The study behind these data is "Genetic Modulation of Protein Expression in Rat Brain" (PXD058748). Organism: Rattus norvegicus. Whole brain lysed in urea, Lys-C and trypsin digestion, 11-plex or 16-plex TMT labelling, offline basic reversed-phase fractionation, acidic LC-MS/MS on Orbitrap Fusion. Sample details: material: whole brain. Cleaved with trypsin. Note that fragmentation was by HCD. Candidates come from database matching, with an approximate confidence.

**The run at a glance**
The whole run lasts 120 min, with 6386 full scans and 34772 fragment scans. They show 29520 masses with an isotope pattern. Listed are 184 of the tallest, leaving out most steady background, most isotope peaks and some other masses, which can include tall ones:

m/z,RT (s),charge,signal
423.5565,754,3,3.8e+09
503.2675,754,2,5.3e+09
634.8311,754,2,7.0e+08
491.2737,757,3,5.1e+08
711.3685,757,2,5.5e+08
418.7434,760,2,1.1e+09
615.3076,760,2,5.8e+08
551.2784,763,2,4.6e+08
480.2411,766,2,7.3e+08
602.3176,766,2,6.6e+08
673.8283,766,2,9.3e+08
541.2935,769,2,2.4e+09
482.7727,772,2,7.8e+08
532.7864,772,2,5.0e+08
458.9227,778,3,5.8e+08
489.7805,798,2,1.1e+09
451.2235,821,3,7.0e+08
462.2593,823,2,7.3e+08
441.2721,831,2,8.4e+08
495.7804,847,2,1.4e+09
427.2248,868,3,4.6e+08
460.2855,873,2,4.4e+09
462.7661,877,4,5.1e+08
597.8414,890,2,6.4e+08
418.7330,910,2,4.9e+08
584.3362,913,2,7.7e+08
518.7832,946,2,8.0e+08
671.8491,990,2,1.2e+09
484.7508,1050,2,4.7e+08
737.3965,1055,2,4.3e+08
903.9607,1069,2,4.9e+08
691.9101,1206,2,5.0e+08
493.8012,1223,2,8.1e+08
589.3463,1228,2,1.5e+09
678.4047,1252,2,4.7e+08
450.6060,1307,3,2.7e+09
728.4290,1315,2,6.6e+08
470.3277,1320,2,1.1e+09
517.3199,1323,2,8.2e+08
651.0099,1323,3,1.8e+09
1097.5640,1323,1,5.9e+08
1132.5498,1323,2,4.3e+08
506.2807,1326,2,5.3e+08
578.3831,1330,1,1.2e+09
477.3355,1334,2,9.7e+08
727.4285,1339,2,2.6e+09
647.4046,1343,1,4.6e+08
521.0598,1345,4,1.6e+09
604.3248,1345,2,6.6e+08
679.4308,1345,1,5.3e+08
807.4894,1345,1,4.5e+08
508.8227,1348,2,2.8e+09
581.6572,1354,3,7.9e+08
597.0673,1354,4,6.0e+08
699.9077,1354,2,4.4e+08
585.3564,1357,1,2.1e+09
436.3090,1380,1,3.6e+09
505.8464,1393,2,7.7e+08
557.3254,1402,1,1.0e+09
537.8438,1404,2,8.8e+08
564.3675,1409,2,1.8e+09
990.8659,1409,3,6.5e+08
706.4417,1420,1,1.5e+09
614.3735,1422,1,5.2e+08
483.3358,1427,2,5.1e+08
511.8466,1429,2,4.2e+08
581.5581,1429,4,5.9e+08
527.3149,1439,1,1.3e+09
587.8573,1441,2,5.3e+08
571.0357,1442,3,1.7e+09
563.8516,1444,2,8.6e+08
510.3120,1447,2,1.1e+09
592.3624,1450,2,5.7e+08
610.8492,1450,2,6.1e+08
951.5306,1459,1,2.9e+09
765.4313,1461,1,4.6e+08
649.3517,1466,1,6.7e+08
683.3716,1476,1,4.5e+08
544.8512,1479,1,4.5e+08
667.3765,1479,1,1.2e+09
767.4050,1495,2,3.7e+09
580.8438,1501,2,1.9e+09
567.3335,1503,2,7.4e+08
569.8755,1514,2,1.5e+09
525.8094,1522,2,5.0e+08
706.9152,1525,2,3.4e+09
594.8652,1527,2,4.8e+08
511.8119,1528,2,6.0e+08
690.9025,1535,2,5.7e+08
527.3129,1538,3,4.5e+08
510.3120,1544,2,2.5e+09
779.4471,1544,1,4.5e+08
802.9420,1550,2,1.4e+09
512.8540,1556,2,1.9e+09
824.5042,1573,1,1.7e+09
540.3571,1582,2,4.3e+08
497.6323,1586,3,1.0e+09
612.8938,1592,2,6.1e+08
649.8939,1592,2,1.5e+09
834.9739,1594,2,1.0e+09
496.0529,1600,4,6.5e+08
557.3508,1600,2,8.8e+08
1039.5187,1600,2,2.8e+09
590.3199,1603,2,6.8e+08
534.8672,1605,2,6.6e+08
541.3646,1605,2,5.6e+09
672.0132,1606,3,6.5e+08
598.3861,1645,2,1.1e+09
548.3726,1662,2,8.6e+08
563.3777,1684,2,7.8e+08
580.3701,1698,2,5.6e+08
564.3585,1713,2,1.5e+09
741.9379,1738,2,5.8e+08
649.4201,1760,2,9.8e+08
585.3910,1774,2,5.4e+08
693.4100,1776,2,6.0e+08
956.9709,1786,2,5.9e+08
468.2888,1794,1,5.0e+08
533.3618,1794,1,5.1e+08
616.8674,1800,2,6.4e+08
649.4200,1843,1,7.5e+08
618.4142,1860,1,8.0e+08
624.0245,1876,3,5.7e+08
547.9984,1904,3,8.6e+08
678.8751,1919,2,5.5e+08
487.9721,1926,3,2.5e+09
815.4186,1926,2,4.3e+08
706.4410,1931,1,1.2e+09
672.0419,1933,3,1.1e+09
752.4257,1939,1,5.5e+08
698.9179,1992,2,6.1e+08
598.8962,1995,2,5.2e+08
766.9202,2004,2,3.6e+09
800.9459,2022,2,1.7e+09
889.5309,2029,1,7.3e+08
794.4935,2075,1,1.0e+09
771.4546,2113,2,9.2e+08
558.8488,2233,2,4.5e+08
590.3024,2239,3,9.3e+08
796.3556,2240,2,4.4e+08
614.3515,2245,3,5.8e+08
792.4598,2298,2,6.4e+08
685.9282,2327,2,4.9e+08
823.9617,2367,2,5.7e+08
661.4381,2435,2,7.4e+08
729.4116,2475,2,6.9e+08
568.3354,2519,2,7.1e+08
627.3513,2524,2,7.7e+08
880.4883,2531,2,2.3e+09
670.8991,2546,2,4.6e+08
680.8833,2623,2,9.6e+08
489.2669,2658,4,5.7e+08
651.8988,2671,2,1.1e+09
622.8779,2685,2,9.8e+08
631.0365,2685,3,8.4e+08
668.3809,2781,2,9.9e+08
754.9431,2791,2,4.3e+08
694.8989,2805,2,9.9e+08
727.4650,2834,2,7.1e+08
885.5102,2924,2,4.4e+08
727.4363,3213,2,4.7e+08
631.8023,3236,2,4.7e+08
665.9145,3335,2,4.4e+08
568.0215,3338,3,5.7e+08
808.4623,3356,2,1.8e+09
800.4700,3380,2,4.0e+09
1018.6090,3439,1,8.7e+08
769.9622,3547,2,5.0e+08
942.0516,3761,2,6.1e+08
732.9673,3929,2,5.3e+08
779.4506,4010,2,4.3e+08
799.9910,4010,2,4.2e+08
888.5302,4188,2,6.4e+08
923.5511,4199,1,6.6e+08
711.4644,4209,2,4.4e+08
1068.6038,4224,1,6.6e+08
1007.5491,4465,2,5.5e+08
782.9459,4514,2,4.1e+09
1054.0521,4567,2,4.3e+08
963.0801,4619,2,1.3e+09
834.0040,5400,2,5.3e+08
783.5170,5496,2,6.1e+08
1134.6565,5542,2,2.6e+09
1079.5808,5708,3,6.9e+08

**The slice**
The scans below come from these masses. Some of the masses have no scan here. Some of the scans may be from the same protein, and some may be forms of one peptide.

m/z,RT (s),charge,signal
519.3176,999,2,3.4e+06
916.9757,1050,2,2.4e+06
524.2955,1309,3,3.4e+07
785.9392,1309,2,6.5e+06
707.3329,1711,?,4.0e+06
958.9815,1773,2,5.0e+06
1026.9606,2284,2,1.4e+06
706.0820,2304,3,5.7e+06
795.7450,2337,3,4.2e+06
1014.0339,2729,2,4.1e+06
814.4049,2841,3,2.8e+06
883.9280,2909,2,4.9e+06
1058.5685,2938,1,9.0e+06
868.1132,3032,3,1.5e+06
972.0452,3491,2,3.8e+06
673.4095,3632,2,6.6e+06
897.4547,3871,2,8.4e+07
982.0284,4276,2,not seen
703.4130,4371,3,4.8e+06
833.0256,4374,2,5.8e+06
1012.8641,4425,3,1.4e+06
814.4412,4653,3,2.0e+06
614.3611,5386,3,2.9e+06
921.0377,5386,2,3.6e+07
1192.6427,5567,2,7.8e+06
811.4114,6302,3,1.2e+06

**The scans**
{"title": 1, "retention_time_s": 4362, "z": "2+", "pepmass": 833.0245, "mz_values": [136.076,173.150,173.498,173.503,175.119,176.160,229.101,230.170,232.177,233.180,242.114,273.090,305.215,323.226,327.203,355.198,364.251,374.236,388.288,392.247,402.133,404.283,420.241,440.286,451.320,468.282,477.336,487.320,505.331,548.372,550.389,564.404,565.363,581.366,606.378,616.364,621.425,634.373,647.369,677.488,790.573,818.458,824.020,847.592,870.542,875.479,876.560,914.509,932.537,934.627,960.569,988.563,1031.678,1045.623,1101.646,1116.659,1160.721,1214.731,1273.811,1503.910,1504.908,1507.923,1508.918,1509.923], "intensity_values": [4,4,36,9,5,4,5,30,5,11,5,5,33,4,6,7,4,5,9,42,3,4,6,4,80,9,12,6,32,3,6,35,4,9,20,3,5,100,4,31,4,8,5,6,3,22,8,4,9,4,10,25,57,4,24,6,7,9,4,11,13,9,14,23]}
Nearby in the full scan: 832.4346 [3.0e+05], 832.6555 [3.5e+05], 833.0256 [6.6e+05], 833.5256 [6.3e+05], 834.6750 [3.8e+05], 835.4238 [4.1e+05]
Possible identities: {"[TMTpro]-SLEPSGILLK[TMTpro]": "99%"}
From: Rho GTPase-activating protein 21 (Arhgap21, A0A8I6GDA1)
Fragment annotation:
PSG internal 242.114
whole tag 305.215
PSGI internal 355.198
a1 364.251
b1 392.247
y1 451.320
PSGIL internal 468.282
a2 477.336
b2-H2O 487.320
b2 505.331
y2 564.404
PSGILL internal 581.366
a3 606.378
b3-H2O 616.364
b3 634.373
y3 677.488
y4 790.573
b5 818.458
parent-H2O 2+ 824.020
y5 847.592
b6 875.479
y6 934.627
a7 960.569
b7 988.563
y7 1031.678
b8 1101.646
y8 1160.721
b9 1214.731
y9 1273.811
Probably co-isolated: [TMTpro]-DLNSVVIAVK[TMTpro] [z=2] - y2 550.389, y3 621.425, b3 647.369, b6 932.537, b7 1045.623, b8 1116.659

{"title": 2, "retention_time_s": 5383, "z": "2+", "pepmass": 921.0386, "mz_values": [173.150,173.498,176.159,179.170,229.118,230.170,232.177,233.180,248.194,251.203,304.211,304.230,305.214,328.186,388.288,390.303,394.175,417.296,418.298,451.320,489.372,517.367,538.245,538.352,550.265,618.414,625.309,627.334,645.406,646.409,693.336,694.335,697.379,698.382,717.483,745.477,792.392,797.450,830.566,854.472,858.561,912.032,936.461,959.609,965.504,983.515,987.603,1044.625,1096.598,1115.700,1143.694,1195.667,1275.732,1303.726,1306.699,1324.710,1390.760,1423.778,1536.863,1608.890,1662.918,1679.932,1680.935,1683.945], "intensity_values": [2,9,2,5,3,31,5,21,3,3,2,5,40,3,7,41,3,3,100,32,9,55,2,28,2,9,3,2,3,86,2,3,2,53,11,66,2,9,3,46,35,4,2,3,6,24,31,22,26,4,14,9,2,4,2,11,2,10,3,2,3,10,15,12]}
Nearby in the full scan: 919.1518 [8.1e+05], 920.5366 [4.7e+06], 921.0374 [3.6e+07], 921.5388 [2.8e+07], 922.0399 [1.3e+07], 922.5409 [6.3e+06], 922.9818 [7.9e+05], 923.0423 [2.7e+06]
Possible identities: {"[TMTpro]-LVEVLEGVC[Carbamidomethyl]SK[TMTpro]": "99%"}
From: Protein disulfide isomerase Creld1 (Creld1, Q4V7F2)
Fragment annotation:
VE internal 229.118
whole tag 305.214
VEV internal 328.186
a1 390.303
b1 418.298
y1 451.320
a2 489.372
b2 517.367
y2 538.352
a3 618.414
b3 646.409
y3 698.382
a4 717.483
b4 745.477
y4 797.450
a5 830.566
y5 854.472
b5 858.561
parent-H2O 2+ 912.032
a6 959.609
y6-H2O 965.504
y6 983.515
b6 987.603
b7 1044.625
y7 1096.598
a8 1115.700
b8 1143.694
y8 1195.667
a9 1275.732
b9 1303.726
y9-H2O 1306.699
y9 1324.710
b10 1390.760
y10 1423.778

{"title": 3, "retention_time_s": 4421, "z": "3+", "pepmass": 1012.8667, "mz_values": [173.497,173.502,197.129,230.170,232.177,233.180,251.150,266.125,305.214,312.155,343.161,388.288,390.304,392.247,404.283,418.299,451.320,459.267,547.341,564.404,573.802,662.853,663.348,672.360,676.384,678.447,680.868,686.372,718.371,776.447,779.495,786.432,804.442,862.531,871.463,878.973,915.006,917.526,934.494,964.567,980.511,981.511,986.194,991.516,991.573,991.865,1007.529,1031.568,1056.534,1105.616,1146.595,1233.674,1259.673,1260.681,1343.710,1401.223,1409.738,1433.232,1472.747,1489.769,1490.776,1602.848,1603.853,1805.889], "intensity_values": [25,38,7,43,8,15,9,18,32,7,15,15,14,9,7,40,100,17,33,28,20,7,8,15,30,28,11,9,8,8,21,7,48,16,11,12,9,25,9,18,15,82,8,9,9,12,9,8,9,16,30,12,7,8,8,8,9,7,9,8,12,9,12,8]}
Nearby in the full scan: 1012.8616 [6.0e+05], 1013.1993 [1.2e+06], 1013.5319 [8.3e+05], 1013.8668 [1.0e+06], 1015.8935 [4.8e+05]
Possible identities: {"[TMTpro]-LEEQLNDLTELHQNEM[Oxidation]TNLK[TMTpro]": "99%"}
From: Transmembrane and coiled-coil domain family 2 (Tmcc2, D3ZE26)
Fragment annotation:
LH internal 251.150
HQ internal 266.125
whole tag 305.214
LND internal 343.161
a1 390.304
b1 418.299
y1 451.320
b2 547.341
y2 564.404
b3 676.384
y3 678.447
a4 776.447
y4 779.495
b4-H2O 786.432
b4 804.442
y5-CH4SO 862.531
b5 917.526
b13 2+ 934.494
b14 2+ 991.516
y6-CH4SO 991.573
b6 1031.568
y7-CH4SO 1105.616
b7 1146.595
y8-CH4SO 1233.674
b8 1259.673
b8 M+1 1260.681
b9-NH3 1343.710
b10-NH3 1472.747
b10 1489.769
b10 M+1 1490.776
b11 1602.848
b11 M+1 1603.853

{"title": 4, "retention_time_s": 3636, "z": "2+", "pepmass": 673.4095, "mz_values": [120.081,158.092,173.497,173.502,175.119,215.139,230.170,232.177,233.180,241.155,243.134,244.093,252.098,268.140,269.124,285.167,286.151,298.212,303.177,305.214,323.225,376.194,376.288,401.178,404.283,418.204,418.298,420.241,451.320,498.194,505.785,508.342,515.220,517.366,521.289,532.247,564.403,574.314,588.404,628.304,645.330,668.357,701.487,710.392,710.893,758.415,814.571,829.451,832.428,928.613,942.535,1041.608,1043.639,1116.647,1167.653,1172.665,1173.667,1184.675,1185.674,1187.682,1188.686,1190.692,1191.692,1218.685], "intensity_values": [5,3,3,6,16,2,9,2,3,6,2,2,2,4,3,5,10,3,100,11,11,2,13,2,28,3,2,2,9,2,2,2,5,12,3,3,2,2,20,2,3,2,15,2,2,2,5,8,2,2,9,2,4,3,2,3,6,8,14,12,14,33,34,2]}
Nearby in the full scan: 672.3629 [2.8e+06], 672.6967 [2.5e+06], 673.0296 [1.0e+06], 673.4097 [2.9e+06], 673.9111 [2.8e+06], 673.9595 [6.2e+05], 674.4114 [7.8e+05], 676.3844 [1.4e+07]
Possible identities: {"[TMTpro]-VIALINDQR": "99%"}
From: Amyloid beta precursor like protein 1 (Aplp1, A6J9X4)
Fragment annotation:
y1-NH3 158.092
y1 175.119
DQ internal 244.093
y2-H2O 285.167
y2-NH3 286.151
IAL internal 298.212
y2 303.177
whole tag 305.214
a1 376.288
y3-NH3 401.178
b1 404.283
y3 418.204
y4-NH3 515.220
b2 517.366
y4 532.247
b3 588.404
y5-NH3 628.304
y5 645.330
b4 701.487
y6 758.415
b5 814.571
y7 829.451
b6 928.613
y8 942.535
b7 1043.639

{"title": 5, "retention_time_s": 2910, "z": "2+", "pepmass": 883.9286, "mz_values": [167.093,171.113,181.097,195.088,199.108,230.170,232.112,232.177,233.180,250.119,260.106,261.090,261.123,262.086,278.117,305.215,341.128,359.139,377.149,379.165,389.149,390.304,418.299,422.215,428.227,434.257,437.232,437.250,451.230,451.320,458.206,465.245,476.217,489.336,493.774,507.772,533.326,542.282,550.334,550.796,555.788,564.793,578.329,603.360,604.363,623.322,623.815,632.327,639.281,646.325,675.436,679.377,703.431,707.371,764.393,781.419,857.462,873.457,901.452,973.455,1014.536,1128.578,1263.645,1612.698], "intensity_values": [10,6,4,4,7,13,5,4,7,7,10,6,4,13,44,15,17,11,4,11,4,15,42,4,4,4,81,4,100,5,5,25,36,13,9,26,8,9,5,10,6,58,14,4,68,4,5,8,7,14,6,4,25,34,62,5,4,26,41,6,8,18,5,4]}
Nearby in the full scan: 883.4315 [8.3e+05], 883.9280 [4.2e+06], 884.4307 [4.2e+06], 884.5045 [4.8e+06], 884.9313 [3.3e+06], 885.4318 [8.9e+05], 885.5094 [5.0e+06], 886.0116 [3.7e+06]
Possible identities: {"[TMTpro]-C[Carbamidomethyl]IEGHINYPTC[Carbamidomethyl]V": "99%"}
From: Complement factor H (Cfh, Q91YB6)
Fragment annotation:
GH-CO internal 167.093
PT-CO internal 171.113
PT-H2O internal 181.097
GH internal 195.088
PT internal 199.108
y2-H2O 260.106
YP internal 261.123
TC[Carbamidomethyl] internal 262.086
y2 278.117
whole tag 305.215
PTC[Carbamidomethyl]-H2O internal 341.128
PTC[Carbamidomethyl] internal 359.139
y3 379.165
GHIN internal 422.215
a1 437.250
y4-H2O 458.206
b1 465.245
y4 476.217
b6 2+ 507.772
a2 550.334
b7-H2O 2+ 555.788
b7 2+ 564.793
b2 578.329
y5 639.281
b8 2+ 646.325
a3 679.377
b3 707.371
b4 764.393
a5 873.457
b5 901.452
b6 1014.536
b7 1128.578

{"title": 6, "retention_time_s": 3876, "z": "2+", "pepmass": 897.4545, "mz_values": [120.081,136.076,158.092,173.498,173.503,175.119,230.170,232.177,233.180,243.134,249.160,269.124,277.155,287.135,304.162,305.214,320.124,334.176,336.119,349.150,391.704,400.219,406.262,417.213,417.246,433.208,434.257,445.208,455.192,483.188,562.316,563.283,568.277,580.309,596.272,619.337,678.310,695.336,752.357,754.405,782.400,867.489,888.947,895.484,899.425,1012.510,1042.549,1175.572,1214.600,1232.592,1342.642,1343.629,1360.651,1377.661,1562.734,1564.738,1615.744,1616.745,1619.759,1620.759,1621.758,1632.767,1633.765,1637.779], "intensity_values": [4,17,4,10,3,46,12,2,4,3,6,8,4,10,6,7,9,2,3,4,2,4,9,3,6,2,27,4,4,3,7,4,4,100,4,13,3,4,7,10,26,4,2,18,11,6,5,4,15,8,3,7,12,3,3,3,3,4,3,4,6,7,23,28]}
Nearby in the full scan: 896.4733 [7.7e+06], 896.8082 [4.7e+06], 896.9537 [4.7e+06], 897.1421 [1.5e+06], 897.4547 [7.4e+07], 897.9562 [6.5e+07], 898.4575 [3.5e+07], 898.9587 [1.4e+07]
Possible identities: {"[TMTpro]-EQGYIFGDYIER": "99%"}
From: Inter-alpha-trypsin inhibitor heavy chain H3 (Itih3, Q63416)
Fragment annotation:
Imm-F 120.081
Imm-Y 136.076
y1-NH3 158.092
y1 175.119
IE internal 243.134
YI-CO internal 249.160
YI internal 277.155
y2-NH3 287.135
y2 304.162
whole tag 305.214
FGD internal 320.124
GYI internal 334.176
GDY internal 336.119
QGY internal 349.150
y3-NH3 400.219
a1 406.262
y3 417.246
IFGD internal 433.208
b1 434.257
FGDY internal 483.188
b2 562.316
y4-NH3 563.283
y4 580.309
b3 619.337
y5-NH3 678.310
y5 695.336
y6 752.357
a4 754.405
b4 782.400
a5 867.489
parent-NH3 2+ 888.947
b5 895.484
y7 899.425
y8 1012.510
b6 1042.549
y9 1175.572
b8 1214.600
y10 1232.592
y11-H2O 1342.642
y11-NH3 1343.629
y11 1360.651
b9 1377.661

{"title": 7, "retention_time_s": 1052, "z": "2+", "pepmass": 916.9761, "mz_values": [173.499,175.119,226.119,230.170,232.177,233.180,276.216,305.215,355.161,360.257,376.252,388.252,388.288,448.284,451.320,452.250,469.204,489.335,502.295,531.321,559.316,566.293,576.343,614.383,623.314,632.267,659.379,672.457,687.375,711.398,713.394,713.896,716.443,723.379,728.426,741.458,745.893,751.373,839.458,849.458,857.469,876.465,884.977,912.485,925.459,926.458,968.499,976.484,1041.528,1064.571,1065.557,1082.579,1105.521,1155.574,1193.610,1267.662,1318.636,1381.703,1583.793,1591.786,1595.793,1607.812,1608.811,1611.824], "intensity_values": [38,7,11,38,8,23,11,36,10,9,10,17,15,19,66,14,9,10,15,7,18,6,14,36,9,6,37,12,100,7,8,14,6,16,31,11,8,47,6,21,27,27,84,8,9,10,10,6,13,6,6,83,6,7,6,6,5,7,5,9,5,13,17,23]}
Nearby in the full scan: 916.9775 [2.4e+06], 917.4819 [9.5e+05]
Possible identities: {"[TMTpro]-M[Oxidation]NGQPQENYK[TMTpro]": "99%"}
From: Ighg protein (Ighg, Q4VBH1) (or a close relative)
Fragment annotation:
whole tag 305.215
PQE internal 355.161
y1 451.320
b1 452.250
PQEN internal 469.204
b2-CH4SO 502.295
b3-CH4SO 559.316
b2 566.293
y2 614.383
b3 623.314
PQENY internal 632.267
b4-CH4SO 687.375
y3-NH3 711.398
a4 723.379
y3 728.426
b4 751.373
y4-H2O 839.458
y4 857.469
parent-CH4SO 2+ 884.977
b6-CH4SO 912.485
y5-NH3 968.499
b6 976.484
b7-CH4SO 1041.528
y6-H2O 1064.571
y6-NH3 1065.557
y6 1082.579
b7 1105.521
b8-CH4SO 1155.574
y7-NH3 1193.610
y8 1267.662
b9-CH4SO 1318.636
y9 1381.703

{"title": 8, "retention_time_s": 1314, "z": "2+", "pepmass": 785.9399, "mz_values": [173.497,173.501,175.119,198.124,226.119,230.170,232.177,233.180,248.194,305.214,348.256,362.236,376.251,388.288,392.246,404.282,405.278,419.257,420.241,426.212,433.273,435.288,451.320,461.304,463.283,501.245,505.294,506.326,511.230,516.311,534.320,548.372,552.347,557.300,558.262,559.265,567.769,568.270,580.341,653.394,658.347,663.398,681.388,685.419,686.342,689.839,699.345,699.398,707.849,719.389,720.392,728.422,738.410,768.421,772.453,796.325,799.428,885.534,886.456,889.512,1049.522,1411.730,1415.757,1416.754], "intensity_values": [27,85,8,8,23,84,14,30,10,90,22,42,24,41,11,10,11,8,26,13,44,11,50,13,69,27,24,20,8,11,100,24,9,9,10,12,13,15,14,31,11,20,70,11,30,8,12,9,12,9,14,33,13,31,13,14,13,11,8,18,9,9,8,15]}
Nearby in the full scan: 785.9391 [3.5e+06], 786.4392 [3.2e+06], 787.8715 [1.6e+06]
Possible identities: {"[TMTpro]-DHEISYAK[TMTpro]": "90%"}
From: E3 ubiquitin-protein ligase UBR4 (Ubr4, Q2TL32)
Fragment annotation:
whole tag 305.214
a1 392.246
b1 420.241
y1 451.320
b2 557.300
a3 658.347
y3 685.419
b3 686.342
y4 772.453
b4 799.428
y5 885.534
b5 886.456
b6 1049.522

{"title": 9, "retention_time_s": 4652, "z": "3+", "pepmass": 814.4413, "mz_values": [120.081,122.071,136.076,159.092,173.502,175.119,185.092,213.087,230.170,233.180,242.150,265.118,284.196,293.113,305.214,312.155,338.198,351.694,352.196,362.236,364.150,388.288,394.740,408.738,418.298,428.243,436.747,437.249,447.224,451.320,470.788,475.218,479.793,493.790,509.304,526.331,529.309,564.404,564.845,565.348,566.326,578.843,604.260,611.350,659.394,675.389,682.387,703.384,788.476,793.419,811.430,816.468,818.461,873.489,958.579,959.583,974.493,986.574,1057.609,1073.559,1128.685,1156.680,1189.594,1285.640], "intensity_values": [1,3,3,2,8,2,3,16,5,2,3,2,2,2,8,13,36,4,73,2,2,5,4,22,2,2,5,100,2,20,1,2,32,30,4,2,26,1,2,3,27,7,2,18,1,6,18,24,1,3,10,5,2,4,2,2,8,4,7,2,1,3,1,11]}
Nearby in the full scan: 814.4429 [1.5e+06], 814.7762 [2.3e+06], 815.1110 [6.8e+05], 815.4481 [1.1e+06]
Possible identities: {"[TMTpro]-GFGHIGIAVPDVYEAC[Carbamidomethyl]K[TMTpro]": "99%"}
From: Lactoylglutathione lyase (Glo1, Q6P7Q4)
Fragment annotation:
Imm-F 120.081
Imm-Y 136.076
PD-CO internal 185.092
PD internal 213.087
GIA internal 242.150
YE-CO internal 265.118
IGI internal 284.196
YE internal 293.113
whole tag 305.214
VPD internal 312.155
b4 2+ 352.196
b1 362.236
YEA internal 364.150
b5 2+ 408.738
b6-H2O 2+ 428.243
b6 2+ 437.249
y1 451.320
PDVY internal 475.218
b7 2+ 493.790
b2 509.304
b8 2+ 529.309
b3 566.326
b9 2+ 578.843
PDVYE internal 604.260
y2 611.350
a4 675.389
y3 682.387
b4 703.384
a5 788.476
y4-H2O 793.419
y4 811.430
b5 816.468
b6 873.489
a7 958.579
a7 M+1 959.583
y5 974.493
b7 986.574
b8 1057.609
y6 1073.559
a9 1128.685
b9 1156.680
y8 1285.640

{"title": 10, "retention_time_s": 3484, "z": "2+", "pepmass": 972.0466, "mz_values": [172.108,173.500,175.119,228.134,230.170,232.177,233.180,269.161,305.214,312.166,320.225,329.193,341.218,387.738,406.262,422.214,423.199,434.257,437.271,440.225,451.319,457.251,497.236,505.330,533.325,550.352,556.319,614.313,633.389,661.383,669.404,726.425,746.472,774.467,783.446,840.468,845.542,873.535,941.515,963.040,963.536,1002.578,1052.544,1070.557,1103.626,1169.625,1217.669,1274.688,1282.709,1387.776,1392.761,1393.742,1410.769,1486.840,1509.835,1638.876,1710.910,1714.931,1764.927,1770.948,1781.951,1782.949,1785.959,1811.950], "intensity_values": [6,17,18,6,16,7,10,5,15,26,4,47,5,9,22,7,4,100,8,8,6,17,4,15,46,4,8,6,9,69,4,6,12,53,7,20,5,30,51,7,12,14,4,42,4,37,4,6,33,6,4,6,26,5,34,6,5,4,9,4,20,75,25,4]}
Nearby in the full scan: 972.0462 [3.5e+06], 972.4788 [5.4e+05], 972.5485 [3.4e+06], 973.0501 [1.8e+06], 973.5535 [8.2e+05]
Possible identities: {"[TMTpro]-EVQLVETGGGLVQPGR": "99%"}
From: Ighg protein (Ighg, Q4VBH1)
Fragment annotation:
y1 175.119
VQ internal 228.134
whole tag 305.214
y3-NH3 312.166
y3 329.193
VQL internal 341.218
a1 406.262
b1 434.257
y4-NH3 440.225
y4 457.251
a2 505.330
b2 533.325
y5 556.319
a3 633.389
b3 661.383
y6 669.404
y7 726.425
a4 746.472
b4 774.467
y8 783.446
y9 840.468
a5 845.542
b5 873.535
y10 941.515
parent-H2O 2+ 963.040
parent-NH3 2+ 963.536
b6 1002.578
y11-H2O 1052.544
y11 1070.557
b7 1103.626
y12 1169.625
b9 1217.669
b10 1274.688
y13 1282.709
b11 1387.776
y14-H2O 1392.761
y14-NH3 1393.742
y14 1410.769
b12 1486.840
y15 1509.835

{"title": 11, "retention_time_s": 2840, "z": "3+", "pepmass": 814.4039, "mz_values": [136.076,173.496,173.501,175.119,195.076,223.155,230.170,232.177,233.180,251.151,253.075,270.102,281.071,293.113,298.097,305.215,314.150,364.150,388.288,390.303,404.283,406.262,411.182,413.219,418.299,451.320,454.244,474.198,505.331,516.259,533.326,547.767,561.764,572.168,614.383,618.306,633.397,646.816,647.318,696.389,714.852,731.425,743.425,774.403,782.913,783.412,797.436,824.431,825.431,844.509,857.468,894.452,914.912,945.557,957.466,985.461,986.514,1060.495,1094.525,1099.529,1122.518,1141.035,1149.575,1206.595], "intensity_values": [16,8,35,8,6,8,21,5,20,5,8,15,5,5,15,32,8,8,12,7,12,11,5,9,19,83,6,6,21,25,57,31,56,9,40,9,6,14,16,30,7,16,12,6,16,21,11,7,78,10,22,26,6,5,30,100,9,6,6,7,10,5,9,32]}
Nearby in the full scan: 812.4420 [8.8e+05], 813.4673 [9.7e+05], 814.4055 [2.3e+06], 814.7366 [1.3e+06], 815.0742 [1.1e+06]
Possible identities: {"[TMTpro]-LDYEC[Carbamidomethyl]HIGYENEYK[TMTpro]": "99%"}
From: Complement factor H (Cfh, Q91YB6)
Fragment annotation:
Imm-Y 136.076
HI-CO internal 223.155
HI internal 251.151
C[Carbamidomethyl]H-CO internal 270.102
YE internal 293.113
C[Carbamidomethyl]H internal 298.097
whole tag 305.215
a1 390.303
C[Carbamidomethyl]HI internal 411.182
b1 418.299
y1 451.320
a2 505.331
b2 533.326
b6 2+ 561.764
y2 614.383
b7 2+ 618.306
b8 2+ 646.816
b8 2+ M+1 647.318
b3 696.389
y3 743.425
a4 797.436
b4 825.431
y4 857.468
a5 957.466
b5 985.461
y5 986.514
a6 1094.525
b6 1122.518
y6 1149.575
y7 1206.595

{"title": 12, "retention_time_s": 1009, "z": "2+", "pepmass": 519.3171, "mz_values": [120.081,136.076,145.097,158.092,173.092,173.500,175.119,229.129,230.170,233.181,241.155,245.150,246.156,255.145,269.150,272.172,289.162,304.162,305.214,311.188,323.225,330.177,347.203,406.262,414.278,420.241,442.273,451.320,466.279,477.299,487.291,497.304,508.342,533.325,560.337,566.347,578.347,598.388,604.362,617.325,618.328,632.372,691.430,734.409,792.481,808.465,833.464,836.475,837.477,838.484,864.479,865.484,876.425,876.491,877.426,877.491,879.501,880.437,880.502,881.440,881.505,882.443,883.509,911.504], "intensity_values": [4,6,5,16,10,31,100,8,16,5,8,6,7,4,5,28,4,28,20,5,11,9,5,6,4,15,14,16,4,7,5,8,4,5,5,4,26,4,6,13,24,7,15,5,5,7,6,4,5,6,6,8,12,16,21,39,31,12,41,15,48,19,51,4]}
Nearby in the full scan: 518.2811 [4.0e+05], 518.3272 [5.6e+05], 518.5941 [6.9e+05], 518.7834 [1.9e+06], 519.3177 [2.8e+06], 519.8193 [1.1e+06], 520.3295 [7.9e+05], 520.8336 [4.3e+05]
Possible identities: {"[TMTpro]-TATITAR": "80%"}
From: E3 ubiquitin-protein ligase UBR4 (Ubr4, Q2TL32), if the peptide is right
Fragment annotation:
y1-NH3 158.092
y1 175.119
y2-NH3 229.129
y2 246.156
whole tag 305.214
y3-NH3 330.177
y3 347.203
b1 406.262
y4-H2O 442.273
b2 477.299
b3-H2O 560.337
b3 578.347
y6 632.372
b4 691.430
b5 792.481

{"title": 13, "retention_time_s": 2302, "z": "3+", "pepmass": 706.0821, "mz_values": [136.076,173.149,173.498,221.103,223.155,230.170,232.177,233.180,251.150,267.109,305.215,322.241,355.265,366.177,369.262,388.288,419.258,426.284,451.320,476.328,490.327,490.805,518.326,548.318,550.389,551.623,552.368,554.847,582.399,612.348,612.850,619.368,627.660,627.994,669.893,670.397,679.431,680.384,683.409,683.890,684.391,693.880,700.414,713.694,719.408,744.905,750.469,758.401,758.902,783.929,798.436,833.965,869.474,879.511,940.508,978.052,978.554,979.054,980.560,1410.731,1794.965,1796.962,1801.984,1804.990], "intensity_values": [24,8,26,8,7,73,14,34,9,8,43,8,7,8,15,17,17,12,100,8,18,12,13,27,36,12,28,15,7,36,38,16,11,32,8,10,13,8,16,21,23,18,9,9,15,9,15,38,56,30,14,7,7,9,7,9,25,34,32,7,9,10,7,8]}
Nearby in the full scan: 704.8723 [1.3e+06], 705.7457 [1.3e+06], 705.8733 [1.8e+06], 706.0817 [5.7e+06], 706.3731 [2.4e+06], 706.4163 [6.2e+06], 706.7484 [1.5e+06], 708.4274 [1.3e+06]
Possible identities: {"[TMTpro]-K[TMTpro]LEEEEAEVK[TMTpro]": "99%"}
From: Bromodomain containing 8 (Brd8, A0A8I6ATL0)
Fragment annotation:
whole tag 305.215
b1 2+ 369.262
y1 451.320
b3 2+ 490.327
y2 550.389
b4 2+ 554.847
b5 2+ 619.368
y3 679.431
b6 2+ 683.890
b6 2+ M+1 684.391
b7 2+ 719.408
y4 750.469
b8 2+ 783.929
y5 879.511

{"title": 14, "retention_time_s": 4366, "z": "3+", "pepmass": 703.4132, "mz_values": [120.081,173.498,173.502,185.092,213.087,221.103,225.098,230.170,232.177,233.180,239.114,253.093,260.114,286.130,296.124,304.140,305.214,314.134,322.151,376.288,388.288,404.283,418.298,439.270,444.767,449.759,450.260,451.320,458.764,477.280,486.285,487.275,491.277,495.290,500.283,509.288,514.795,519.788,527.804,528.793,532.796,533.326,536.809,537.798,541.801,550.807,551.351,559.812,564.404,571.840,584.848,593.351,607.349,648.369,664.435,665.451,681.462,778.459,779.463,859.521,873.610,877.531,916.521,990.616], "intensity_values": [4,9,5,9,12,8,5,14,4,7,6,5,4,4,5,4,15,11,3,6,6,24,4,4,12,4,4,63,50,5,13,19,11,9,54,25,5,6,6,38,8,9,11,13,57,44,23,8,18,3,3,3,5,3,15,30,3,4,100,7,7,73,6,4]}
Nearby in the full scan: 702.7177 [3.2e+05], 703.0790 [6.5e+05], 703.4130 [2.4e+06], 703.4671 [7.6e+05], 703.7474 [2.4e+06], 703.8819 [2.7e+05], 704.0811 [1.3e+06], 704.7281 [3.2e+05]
Possible identities: {"[TMTpro]-VFLDHTTIPDTLK[TMTpro]": "99%"}
From: Integrin beta (Itgb2, A0A9K3Y824)
Fragment annotation:
Imm-F 120.081
PD-CO internal 185.092
PD internal 213.087
HT-H2O internal 221.103
DH-CO internal 225.098
HT internal 239.114
DH internal 253.093
PDT-H2O internal 296.124
whole tag 305.214
PDT internal 314.134
a1 376.288
b1 404.283
y5 2+ 439.270
b5-H2O 2+ 449.759
b5-H2O 2+ M+1 450.260
y1 451.320
b5 2+ 458.764
b6-H2O 2+ 500.283
b6 2+ 509.288
b7-H2O 2+ 550.807
b2 551.351
b7 2+ 559.812
y2 564.404
b8-H2O 2+ 607.349
b3 664.435
y3 665.451
b4 779.463
y5-H2O 859.521
y5 877.531
b5 916.521
y6 990.616

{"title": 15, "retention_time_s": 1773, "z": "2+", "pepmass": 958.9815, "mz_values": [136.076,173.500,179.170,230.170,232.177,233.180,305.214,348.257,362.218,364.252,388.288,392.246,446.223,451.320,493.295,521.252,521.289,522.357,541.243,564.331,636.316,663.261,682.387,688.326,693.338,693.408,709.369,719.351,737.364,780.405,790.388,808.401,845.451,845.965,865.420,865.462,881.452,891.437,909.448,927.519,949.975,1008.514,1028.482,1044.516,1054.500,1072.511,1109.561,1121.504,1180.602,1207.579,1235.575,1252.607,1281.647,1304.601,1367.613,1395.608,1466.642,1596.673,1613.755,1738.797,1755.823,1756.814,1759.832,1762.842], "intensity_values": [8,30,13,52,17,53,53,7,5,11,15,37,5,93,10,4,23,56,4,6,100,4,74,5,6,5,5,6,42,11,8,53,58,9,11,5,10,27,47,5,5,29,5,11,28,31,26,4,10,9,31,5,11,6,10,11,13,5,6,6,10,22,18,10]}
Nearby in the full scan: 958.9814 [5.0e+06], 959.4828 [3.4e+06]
Possible identities: {"[TMTpro]-SEDTATYYC[Carbamidomethyl]AK[TMTpro]": "99%"}
From: Ighg protein (Ighg, Q4VBH1)
Fragment annotation:
Imm-Y 136.076
whole tag 305.214
a1 364.252
b1 392.246
y1 451.320
a2 493.295
b2 521.289
y2 522.357
b3 636.316
y3 682.387
a4 709.369
b4-H2O 719.351
b4 737.364
a5 780.405
b5-H2O 790.388
b5 808.401
y4 845.451
a6 881.452
b6-H2O 891.437
b6 909.448
parent-H2O 2+ 949.975
y5 1008.514
a7 1044.516
b7-H2O 1054.500
b7 1072.511
y6 1109.561
y7 1180.602
a8 1207.579
b8 1235.575
y8 1281.647
a9 1367.613
b9 1395.608
b10 1466.642

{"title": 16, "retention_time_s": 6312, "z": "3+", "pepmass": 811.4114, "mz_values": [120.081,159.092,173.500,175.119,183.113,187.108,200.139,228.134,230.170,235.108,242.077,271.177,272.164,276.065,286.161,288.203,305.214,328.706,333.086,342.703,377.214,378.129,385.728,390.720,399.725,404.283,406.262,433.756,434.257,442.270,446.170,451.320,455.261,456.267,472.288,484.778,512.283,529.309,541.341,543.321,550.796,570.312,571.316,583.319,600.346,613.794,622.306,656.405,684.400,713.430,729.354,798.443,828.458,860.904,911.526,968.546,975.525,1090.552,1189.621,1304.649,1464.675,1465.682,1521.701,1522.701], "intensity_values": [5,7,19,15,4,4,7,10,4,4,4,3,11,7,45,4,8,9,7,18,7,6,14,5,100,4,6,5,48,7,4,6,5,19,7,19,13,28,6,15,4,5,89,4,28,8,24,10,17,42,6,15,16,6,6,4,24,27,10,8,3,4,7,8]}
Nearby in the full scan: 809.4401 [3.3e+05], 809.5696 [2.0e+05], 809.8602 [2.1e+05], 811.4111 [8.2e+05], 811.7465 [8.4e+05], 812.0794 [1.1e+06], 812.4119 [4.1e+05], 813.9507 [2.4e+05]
Possible identities: {"[TMTpro]-EHINLGC[Carbamidomethyl]DVDFDIAGPSIR": "99%"}
From: Non-selective voltage-gated ion channel VDAC1 (Vdac1, Q9Z2L0)
Fragment annotation:
Imm-F 120.081
y1 175.119
y4-NH3 2+ 228.134
y2-NH3 271.177
C[Carbamidomethyl]D internal 276.065
b2 2+ 286.161
y2 288.203
whole tag 305.214
GC[Carbamidomethyl]D internal 333.086
b3 2+ 342.703
DFD internal 378.129
b4-H2O 2+ 390.720
b4 2+ 399.725
a1 406.262
b1 434.257
LGC[Carbamidomethyl]D internal 446.170
y4-NH3 455.261
b5 2+ 456.267
y4 472.288
b6 2+ 484.778
y5-NH3 512.283
y5 529.309
a2 543.321
b2 571.316
y6-NH3 583.319
y6 600.346
b8-NH3 2+ 613.794
b8 2+ 622.306
a3 656.405
b3 684.400
y7 713.430
b10 2+ 729.354
b4 798.443
y8 828.458
b5 911.526
b6 968.546
y9 975.525
y10 1090.552
y11 1189.621
y12 1304.649
y13 1464.675
y13 M+1 1465.682
y14 1521.701
y14 M+1 1522.701

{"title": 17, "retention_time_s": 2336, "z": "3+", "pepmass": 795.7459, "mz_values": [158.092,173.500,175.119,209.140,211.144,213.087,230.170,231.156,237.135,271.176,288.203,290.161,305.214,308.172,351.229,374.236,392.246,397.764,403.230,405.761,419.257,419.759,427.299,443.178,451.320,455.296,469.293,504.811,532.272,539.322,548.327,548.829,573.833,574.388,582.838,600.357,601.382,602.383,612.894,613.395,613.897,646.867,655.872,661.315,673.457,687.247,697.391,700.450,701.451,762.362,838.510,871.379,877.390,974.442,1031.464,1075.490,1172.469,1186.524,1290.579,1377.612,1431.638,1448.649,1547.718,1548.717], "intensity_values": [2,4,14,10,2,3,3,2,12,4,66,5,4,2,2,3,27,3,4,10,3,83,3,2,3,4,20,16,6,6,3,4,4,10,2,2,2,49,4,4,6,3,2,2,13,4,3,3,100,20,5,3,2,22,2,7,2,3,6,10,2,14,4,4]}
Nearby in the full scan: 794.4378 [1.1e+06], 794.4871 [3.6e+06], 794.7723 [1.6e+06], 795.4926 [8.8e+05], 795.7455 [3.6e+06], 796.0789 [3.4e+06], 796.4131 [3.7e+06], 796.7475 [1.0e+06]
Possible identities: {"[TMTpro]-SPLVHVASSQTPDTEEDLR": "99%"}
From: GPRIN family member 3 (Gprin3, A0ABK0LZG4)
Fragment annotation:
y1-NH3 158.092
y1 175.119
VH-CO internal 209.140
PL internal 211.144
PD internal 213.087
VH internal 237.135
y2-NH3 271.176
y2 288.203
whole tag 305.214
HVA internal 308.172
b1 392.246
y3 403.230
b5 2+ 419.759
PDTE internal 443.178
b6 2+ 469.293
b7 2+ 504.811
y4 532.272
b8-H2O 2+ 539.322
b8 2+ 548.327
b8 2+ M+1 548.829
a3 574.388
b9-H2O 2+ 582.838
b3 602.383
b10-H2O 2+ 646.867
b10 2+ 655.872
y5 661.315
a4 673.457
PDTEED internal 687.247
b11-H2O 2+ 697.391
b4 701.451
y6 762.362
b5 838.510
y7 877.390
y8 974.442
y9 1075.490
y10-NH3 1186.524
y11 1290.579
y12 1377.612
y13 1448.649
y14 1547.718
y14 M+1 1548.717

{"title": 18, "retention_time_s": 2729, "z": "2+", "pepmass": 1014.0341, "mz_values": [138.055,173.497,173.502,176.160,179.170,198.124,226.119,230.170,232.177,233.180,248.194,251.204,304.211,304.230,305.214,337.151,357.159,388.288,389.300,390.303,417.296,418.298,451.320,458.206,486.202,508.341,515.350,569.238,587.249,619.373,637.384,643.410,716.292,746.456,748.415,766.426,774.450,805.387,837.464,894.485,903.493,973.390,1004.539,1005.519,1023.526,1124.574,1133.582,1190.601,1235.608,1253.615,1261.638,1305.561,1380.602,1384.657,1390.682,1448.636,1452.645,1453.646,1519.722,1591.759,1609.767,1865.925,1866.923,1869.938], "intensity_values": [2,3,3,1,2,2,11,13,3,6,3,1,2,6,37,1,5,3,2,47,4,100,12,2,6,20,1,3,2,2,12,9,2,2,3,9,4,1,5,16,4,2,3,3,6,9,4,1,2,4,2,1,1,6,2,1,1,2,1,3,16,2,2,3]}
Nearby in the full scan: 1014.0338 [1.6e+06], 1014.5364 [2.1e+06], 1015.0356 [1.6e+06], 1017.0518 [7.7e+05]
Possible identities: {"[TMTpro]-LPQMETEGAEEGK[TMTpro]": "99%"}
From: E3 ubiquitin-protein ligase UBR4 (Ubr4, Q2TL32)
Fragment annotation:
PQ-CO internal 198.124
PQ internal 226.119
whole tag 305.214
PQM internal 357.159
a1 390.303
b1 418.298
y1 451.320
PQME internal 486.202
y2 508.341
b2 515.350
PQMET internal 587.249
y3-H2O 619.373
y3 637.384
b3 643.410
PQMETE internal 716.292
a4 746.456
y4-H2O 748.415
y4 766.426
b4 774.450
y12 2+ 805.387
y5 837.464
y6 894.485
b5 903.493
b6 1004.539
parent-NH3 2+ 1005.519
y7 1023.526
y8 1124.574
b7 1133.582
b8 1190.601
y9-H2O 1235.608
y9 1253.615
b9 1261.638
y10 1384.657
b10 1390.682
b11 1519.722
y12-H2O 1591.759
y12 1609.767

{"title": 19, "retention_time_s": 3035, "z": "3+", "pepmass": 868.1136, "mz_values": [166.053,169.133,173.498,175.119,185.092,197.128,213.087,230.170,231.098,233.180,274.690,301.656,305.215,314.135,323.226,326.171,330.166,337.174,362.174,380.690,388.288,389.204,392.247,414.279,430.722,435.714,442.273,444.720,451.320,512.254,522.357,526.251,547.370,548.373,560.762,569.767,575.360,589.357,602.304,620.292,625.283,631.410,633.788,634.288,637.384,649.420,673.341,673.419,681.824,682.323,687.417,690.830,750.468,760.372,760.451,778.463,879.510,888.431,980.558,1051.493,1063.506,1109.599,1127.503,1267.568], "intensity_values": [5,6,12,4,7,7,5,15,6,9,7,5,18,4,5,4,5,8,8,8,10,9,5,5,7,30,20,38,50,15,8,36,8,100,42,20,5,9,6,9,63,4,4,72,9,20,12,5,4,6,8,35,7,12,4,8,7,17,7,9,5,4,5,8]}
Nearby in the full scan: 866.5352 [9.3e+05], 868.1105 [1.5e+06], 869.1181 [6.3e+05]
Possible identities: {"[TMTpro]-HC[Carbamidomethyl]ASQYSELLETTETPK[TMTpro]": "99%"}
From: Bromodomain containing 8 (Brd8, A0A8I6ATL0)
Fragment annotation:
ET-H2O internal 213.087
ET internal 231.098
y2 2+ 274.690
b2 2+ 301.656
whole tag 305.215
SEL internal 330.166
b3 2+ 337.174
b4 2+ 380.690
a1 414.279
b5-H2O 2+ 435.714
b1 442.273
b5 2+ 444.720
y1 451.320
b6 2+ 526.251
y2 548.373
b7-H2O 2+ 560.762
b7 2+ 569.767
b2 602.304
b8-H2O 2+ 625.283
y3-H2O 631.410
b8 2+ 634.288
y3 649.420
b3 673.341
b9-H2O 2+ 681.824
b9-NH3 2+ 682.323
b9 2+ 690.830
b4 760.372
y4-H2O 760.451
y4 778.463
y5 879.510
b5 888.431
y6 980.558
b6 1051.493
y7 1109.599
b8 1267.568

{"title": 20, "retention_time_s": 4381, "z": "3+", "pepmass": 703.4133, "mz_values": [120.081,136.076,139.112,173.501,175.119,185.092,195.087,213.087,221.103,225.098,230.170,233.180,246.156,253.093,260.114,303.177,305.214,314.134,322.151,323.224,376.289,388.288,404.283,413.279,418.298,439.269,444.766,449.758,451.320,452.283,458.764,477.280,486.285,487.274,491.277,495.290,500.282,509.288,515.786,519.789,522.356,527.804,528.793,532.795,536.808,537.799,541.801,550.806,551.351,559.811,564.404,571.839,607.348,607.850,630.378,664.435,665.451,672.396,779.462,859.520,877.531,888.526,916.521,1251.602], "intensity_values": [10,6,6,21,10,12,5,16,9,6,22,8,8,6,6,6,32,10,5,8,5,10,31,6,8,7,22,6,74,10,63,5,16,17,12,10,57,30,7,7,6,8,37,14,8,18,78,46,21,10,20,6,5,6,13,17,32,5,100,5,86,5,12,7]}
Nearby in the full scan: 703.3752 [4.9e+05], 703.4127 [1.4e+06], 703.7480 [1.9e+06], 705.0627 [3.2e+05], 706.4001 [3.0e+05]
Same precursor as scan 14 and at about the same time. The peaks in common include scan 14's b5 2+, b6 2+, b7 2+, y1, y2, y3, y5 and y5 2+.
Possible identities: {"[TMTpro]-VFLDHTTIPDTLK[TMTpro]": "99%"}
From: Integrin beta (Itgb2, A0A9K3Y824)
Fragment annotation:
Imm-F 120.081
PD-CO internal 185.092
PD internal 213.087
DH-CO internal 225.098
DH internal 253.093
whole tag 305.214
PDT internal 314.134
a1 376.289
b1 404.283
y5 2+ 439.269
b5-H2O 2+ 449.758
y1 451.320
b5 2+ 458.764
b6-H2O 2+ 500.282
b6 2+ 509.288
b7-H2O 2+ 550.806
b2 551.351
b7 2+ 559.811
y2 564.404
b8-H2O 2+ 607.348
b8-H2O 2+ M+1 607.850
b3 664.435
y3 665.451
b4 779.462
y5-H2O 859.520
y5 877.531
a5 888.526
b5 916.521

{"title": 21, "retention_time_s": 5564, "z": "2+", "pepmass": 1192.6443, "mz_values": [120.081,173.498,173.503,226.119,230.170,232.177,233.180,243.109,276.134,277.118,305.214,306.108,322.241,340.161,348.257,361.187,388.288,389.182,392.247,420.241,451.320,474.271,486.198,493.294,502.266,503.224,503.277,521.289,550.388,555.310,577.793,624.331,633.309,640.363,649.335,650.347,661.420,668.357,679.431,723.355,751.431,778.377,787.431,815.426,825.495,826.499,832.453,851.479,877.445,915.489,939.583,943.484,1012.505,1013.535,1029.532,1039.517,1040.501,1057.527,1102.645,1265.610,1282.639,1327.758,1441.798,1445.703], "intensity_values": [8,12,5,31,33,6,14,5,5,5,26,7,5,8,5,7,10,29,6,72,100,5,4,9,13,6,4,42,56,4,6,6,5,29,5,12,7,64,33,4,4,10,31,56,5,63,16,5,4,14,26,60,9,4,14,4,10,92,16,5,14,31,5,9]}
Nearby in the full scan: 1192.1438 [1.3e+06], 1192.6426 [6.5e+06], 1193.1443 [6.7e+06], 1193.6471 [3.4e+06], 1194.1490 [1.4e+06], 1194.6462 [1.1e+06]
Possible identities: {"[TMTpro]-DTFFQNPQYIFEVK[TMTpro]": "99%"}
From: Calpain-5 (Capn5, Q8R4C0)
Fragment annotation:
Imm-F 120.081
PQ internal 226.119
QN internal 243.109
FQ internal 276.134
FE internal 277.118
whole tag 305.214
QNP internal 340.161
PQY internal 389.182
a1 392.247
b1 420.241
y1 451.320
a2 493.294
PQYI internal 502.266
NPQY internal 503.224
b2-H2O 503.277
b2 521.289
y2 550.388
a3 640.363
PQYIF internal 649.335
b3-H2O 650.347
y3-H2O 661.420
b3 668.357
y3 679.431
PQYIFE internal 778.377
a4 787.431
b4 815.426
y4 826.499
a5 915.489
y5 939.583
b5 943.484
a6 1029.532
b6-H2O 1039.517
b6-NH3 1040.501
b6 1057.527
y6 1102.645
b8-NH3 1265.610
b8 1282.639
y8 1327.758
y9 1441.798
b9 1445.703

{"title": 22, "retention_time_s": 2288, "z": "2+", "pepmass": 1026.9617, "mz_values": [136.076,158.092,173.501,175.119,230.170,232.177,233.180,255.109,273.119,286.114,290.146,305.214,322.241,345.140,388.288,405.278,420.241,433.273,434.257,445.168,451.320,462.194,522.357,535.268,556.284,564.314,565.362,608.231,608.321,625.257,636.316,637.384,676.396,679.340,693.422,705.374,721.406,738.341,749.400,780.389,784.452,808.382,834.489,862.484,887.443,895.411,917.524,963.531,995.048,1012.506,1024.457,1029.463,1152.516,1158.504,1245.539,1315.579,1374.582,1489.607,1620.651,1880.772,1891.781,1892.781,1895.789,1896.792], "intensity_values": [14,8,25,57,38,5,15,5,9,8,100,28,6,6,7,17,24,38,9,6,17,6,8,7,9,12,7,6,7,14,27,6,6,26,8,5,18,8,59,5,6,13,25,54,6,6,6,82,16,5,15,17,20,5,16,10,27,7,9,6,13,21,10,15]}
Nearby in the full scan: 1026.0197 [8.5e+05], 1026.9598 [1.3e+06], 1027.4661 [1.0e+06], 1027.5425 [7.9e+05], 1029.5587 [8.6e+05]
Possible identities: {"[TMTpro]-QMDESEQYLYGDDR": "99%"}
From: Kinesin-associated protein 3 (Kifap3, A0A0G2K0P1)
Fragment annotation:
Imm-Y 136.076
y1-NH3 158.092
y1 175.119
y2-NH3 273.119
y2 290.146
whole tag 305.214
SEQ internal 345.140
a1 405.278
b1 433.273
y4-NH3 445.168
y4 462.194
b2 564.314
y5-NH3 608.231
y5 625.257
b3 679.340
y6 738.341
a4 780.389
b4 808.382
b5 895.411
b6 1024.457
y8 1029.463
b7 1152.516
y9 1158.504
y10 1245.539
b8 1315.579
y11 1374.582
y12 1489.607
y13 1620.651

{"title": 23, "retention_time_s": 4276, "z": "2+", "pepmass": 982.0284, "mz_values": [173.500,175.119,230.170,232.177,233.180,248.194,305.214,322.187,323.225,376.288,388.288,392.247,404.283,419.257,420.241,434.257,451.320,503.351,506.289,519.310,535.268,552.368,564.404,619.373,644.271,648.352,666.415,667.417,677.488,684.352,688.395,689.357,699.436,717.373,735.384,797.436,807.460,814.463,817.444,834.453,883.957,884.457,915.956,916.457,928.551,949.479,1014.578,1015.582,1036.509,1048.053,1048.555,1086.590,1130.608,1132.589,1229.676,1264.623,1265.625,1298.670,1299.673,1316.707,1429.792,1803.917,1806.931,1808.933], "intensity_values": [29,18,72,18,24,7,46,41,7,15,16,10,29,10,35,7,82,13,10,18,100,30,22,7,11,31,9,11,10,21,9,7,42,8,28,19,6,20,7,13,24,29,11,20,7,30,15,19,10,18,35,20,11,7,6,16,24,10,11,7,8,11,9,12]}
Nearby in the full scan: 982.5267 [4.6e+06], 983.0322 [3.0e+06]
Possible identities: {"[TMTpro]-DDISVDSLDFTK[TMTpro]": "99%"}
From: Serine/threonine-protein phosphatase 2A 55 kDa regulatory subunit B gamma isoform (Ppp2r2c, P97888)
Fragment annotation:
whole tag 305.214
a1 392.247
b1 420.241
y1 451.320
b2 535.268
y2 552.368
b3 648.352
y3 699.436
b4-H2O 717.373
b4 735.384
y4-NH3 797.436
y4 814.463
b5 834.453
b6 949.479
y6 1014.578
b7 1036.509
b9 1264.623
b9 M+1 1265.625
y9-NH3 1298.670
y9-NH3 M+1 1299.673

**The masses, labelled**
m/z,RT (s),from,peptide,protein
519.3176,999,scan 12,[TMTpro]-TATITAR (uncertain),"Ubr4, if the peptide is right"
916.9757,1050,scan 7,[TMTpro]-M[Oxidation]NGQPQENYK[TMTpro],Ighg (or a close relative)
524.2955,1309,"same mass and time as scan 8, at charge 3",[TMTpro]-DHEISYAK[TMTpro],Ubr4
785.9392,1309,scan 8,[TMTpro]-DHEISYAK[TMTpro],Ubr4
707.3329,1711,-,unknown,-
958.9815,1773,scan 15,[TMTpro]-SEDTATYYC[Carbamidomethyl]AK[TMTpro],Ighg
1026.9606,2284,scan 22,[TMTpro]-QMDESEQYLYGDDR,Kifap3
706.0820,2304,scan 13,[TMTpro]-K[TMTpro]LEEEEAEVK[TMTpro],Brd8
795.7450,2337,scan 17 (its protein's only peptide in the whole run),[TMTpro]-SPLVHVASSQTPDTEEDLR,Gprin3 (rests on one peptide)
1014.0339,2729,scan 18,[TMTpro]-LPQMETEGAEEGK[TMTpro],Ubr4
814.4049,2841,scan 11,[TMTpro]-LDYEC[Carbamidomethyl]HIGYENEYK[TMTpro],Cfh
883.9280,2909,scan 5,[TMTpro]-C[Carbamidomethyl]IEGHINYPTC[Carbamidomethyl]V,Cfh
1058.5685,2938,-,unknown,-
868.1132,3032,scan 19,[TMTpro]-HC[Carbamidomethyl]ASQYSELLETTETPK[TMTpro],Brd8
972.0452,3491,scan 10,[TMTpro]-EVQLVETGGGLVQPGR,Ighg
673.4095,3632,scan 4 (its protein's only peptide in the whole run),[TMTpro]-VIALINDQR,Aplp1 (rests on one peptide)
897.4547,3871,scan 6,[TMTpro]-EQGYIFGDYIER,Itih3
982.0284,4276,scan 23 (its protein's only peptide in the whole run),[TMTpro]-DDISVDSLDFTK[TMTpro],Ppp2r2c (rests on one peptide)
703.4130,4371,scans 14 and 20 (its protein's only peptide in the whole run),[TMTpro]-VFLDHTTIPDTLK[TMTpro],Itgb2 (rests on one peptide)
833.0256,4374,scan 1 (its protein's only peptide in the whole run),[TMTpro]-SLEPSGILLK[TMTpro],Arhgap21 (rests on one peptide)
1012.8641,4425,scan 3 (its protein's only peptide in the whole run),[TMTpro]-LEEQLNDLTELHQNEM[Oxidation]TNLK[TMTpro],Tmcc2 (rests on one peptide)
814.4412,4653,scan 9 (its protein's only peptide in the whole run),[TMTpro]-GFGHIGIAVPDVYEAC[Carbamidomethyl]K[TMTpro],Glo1 (rests on one peptide)
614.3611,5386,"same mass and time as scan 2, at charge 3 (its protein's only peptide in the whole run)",[TMTpro]-LVEVLEGVC[Carbamidomethyl]SK[TMTpro],Creld1 (rests on one peptide)
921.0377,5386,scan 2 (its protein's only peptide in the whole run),[TMTpro]-LVEVLEGVC[Carbamidomethyl]SK[TMTpro],Creld1 (rests on one peptide)
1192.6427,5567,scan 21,[TMTpro]-DTFFQNPQYIFEVK[TMTpro],Capn5
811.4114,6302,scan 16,[TMTpro]-EHINLGC[Carbamidomethyl]DVDFDIAGPSIR,Vdac1

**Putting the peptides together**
- Scans 5 and 11: 2 peptides of Complement factor H (Cfh, Q91YB6). These scans cover residues 532-545 and 1225-1236 of its 1236 residues.
- Scans 7, 10 and 15: 3 peptides of Ighg protein (Ighg, Q4VBH1). These scans cover residues 20-35, 107-117 and 403-412 of its 467 residues. 1 of the peptides could also come from a close relative.
- Scans 8 and 18: 2 peptides of E3 ubiquitin-protein ligase UBR4 (Ubr4, Q2TL32). These scans cover residues 1702-1709 and 2596-2608 of its 5194 residues. Scan 12 may belong here too.
- Scans 13 and 19: 2 peptides of Bromodomain containing 8 (Brd8, A0A8I6ATL0). These scans cover residues 63-79 and 150-159 of its 1206 residues.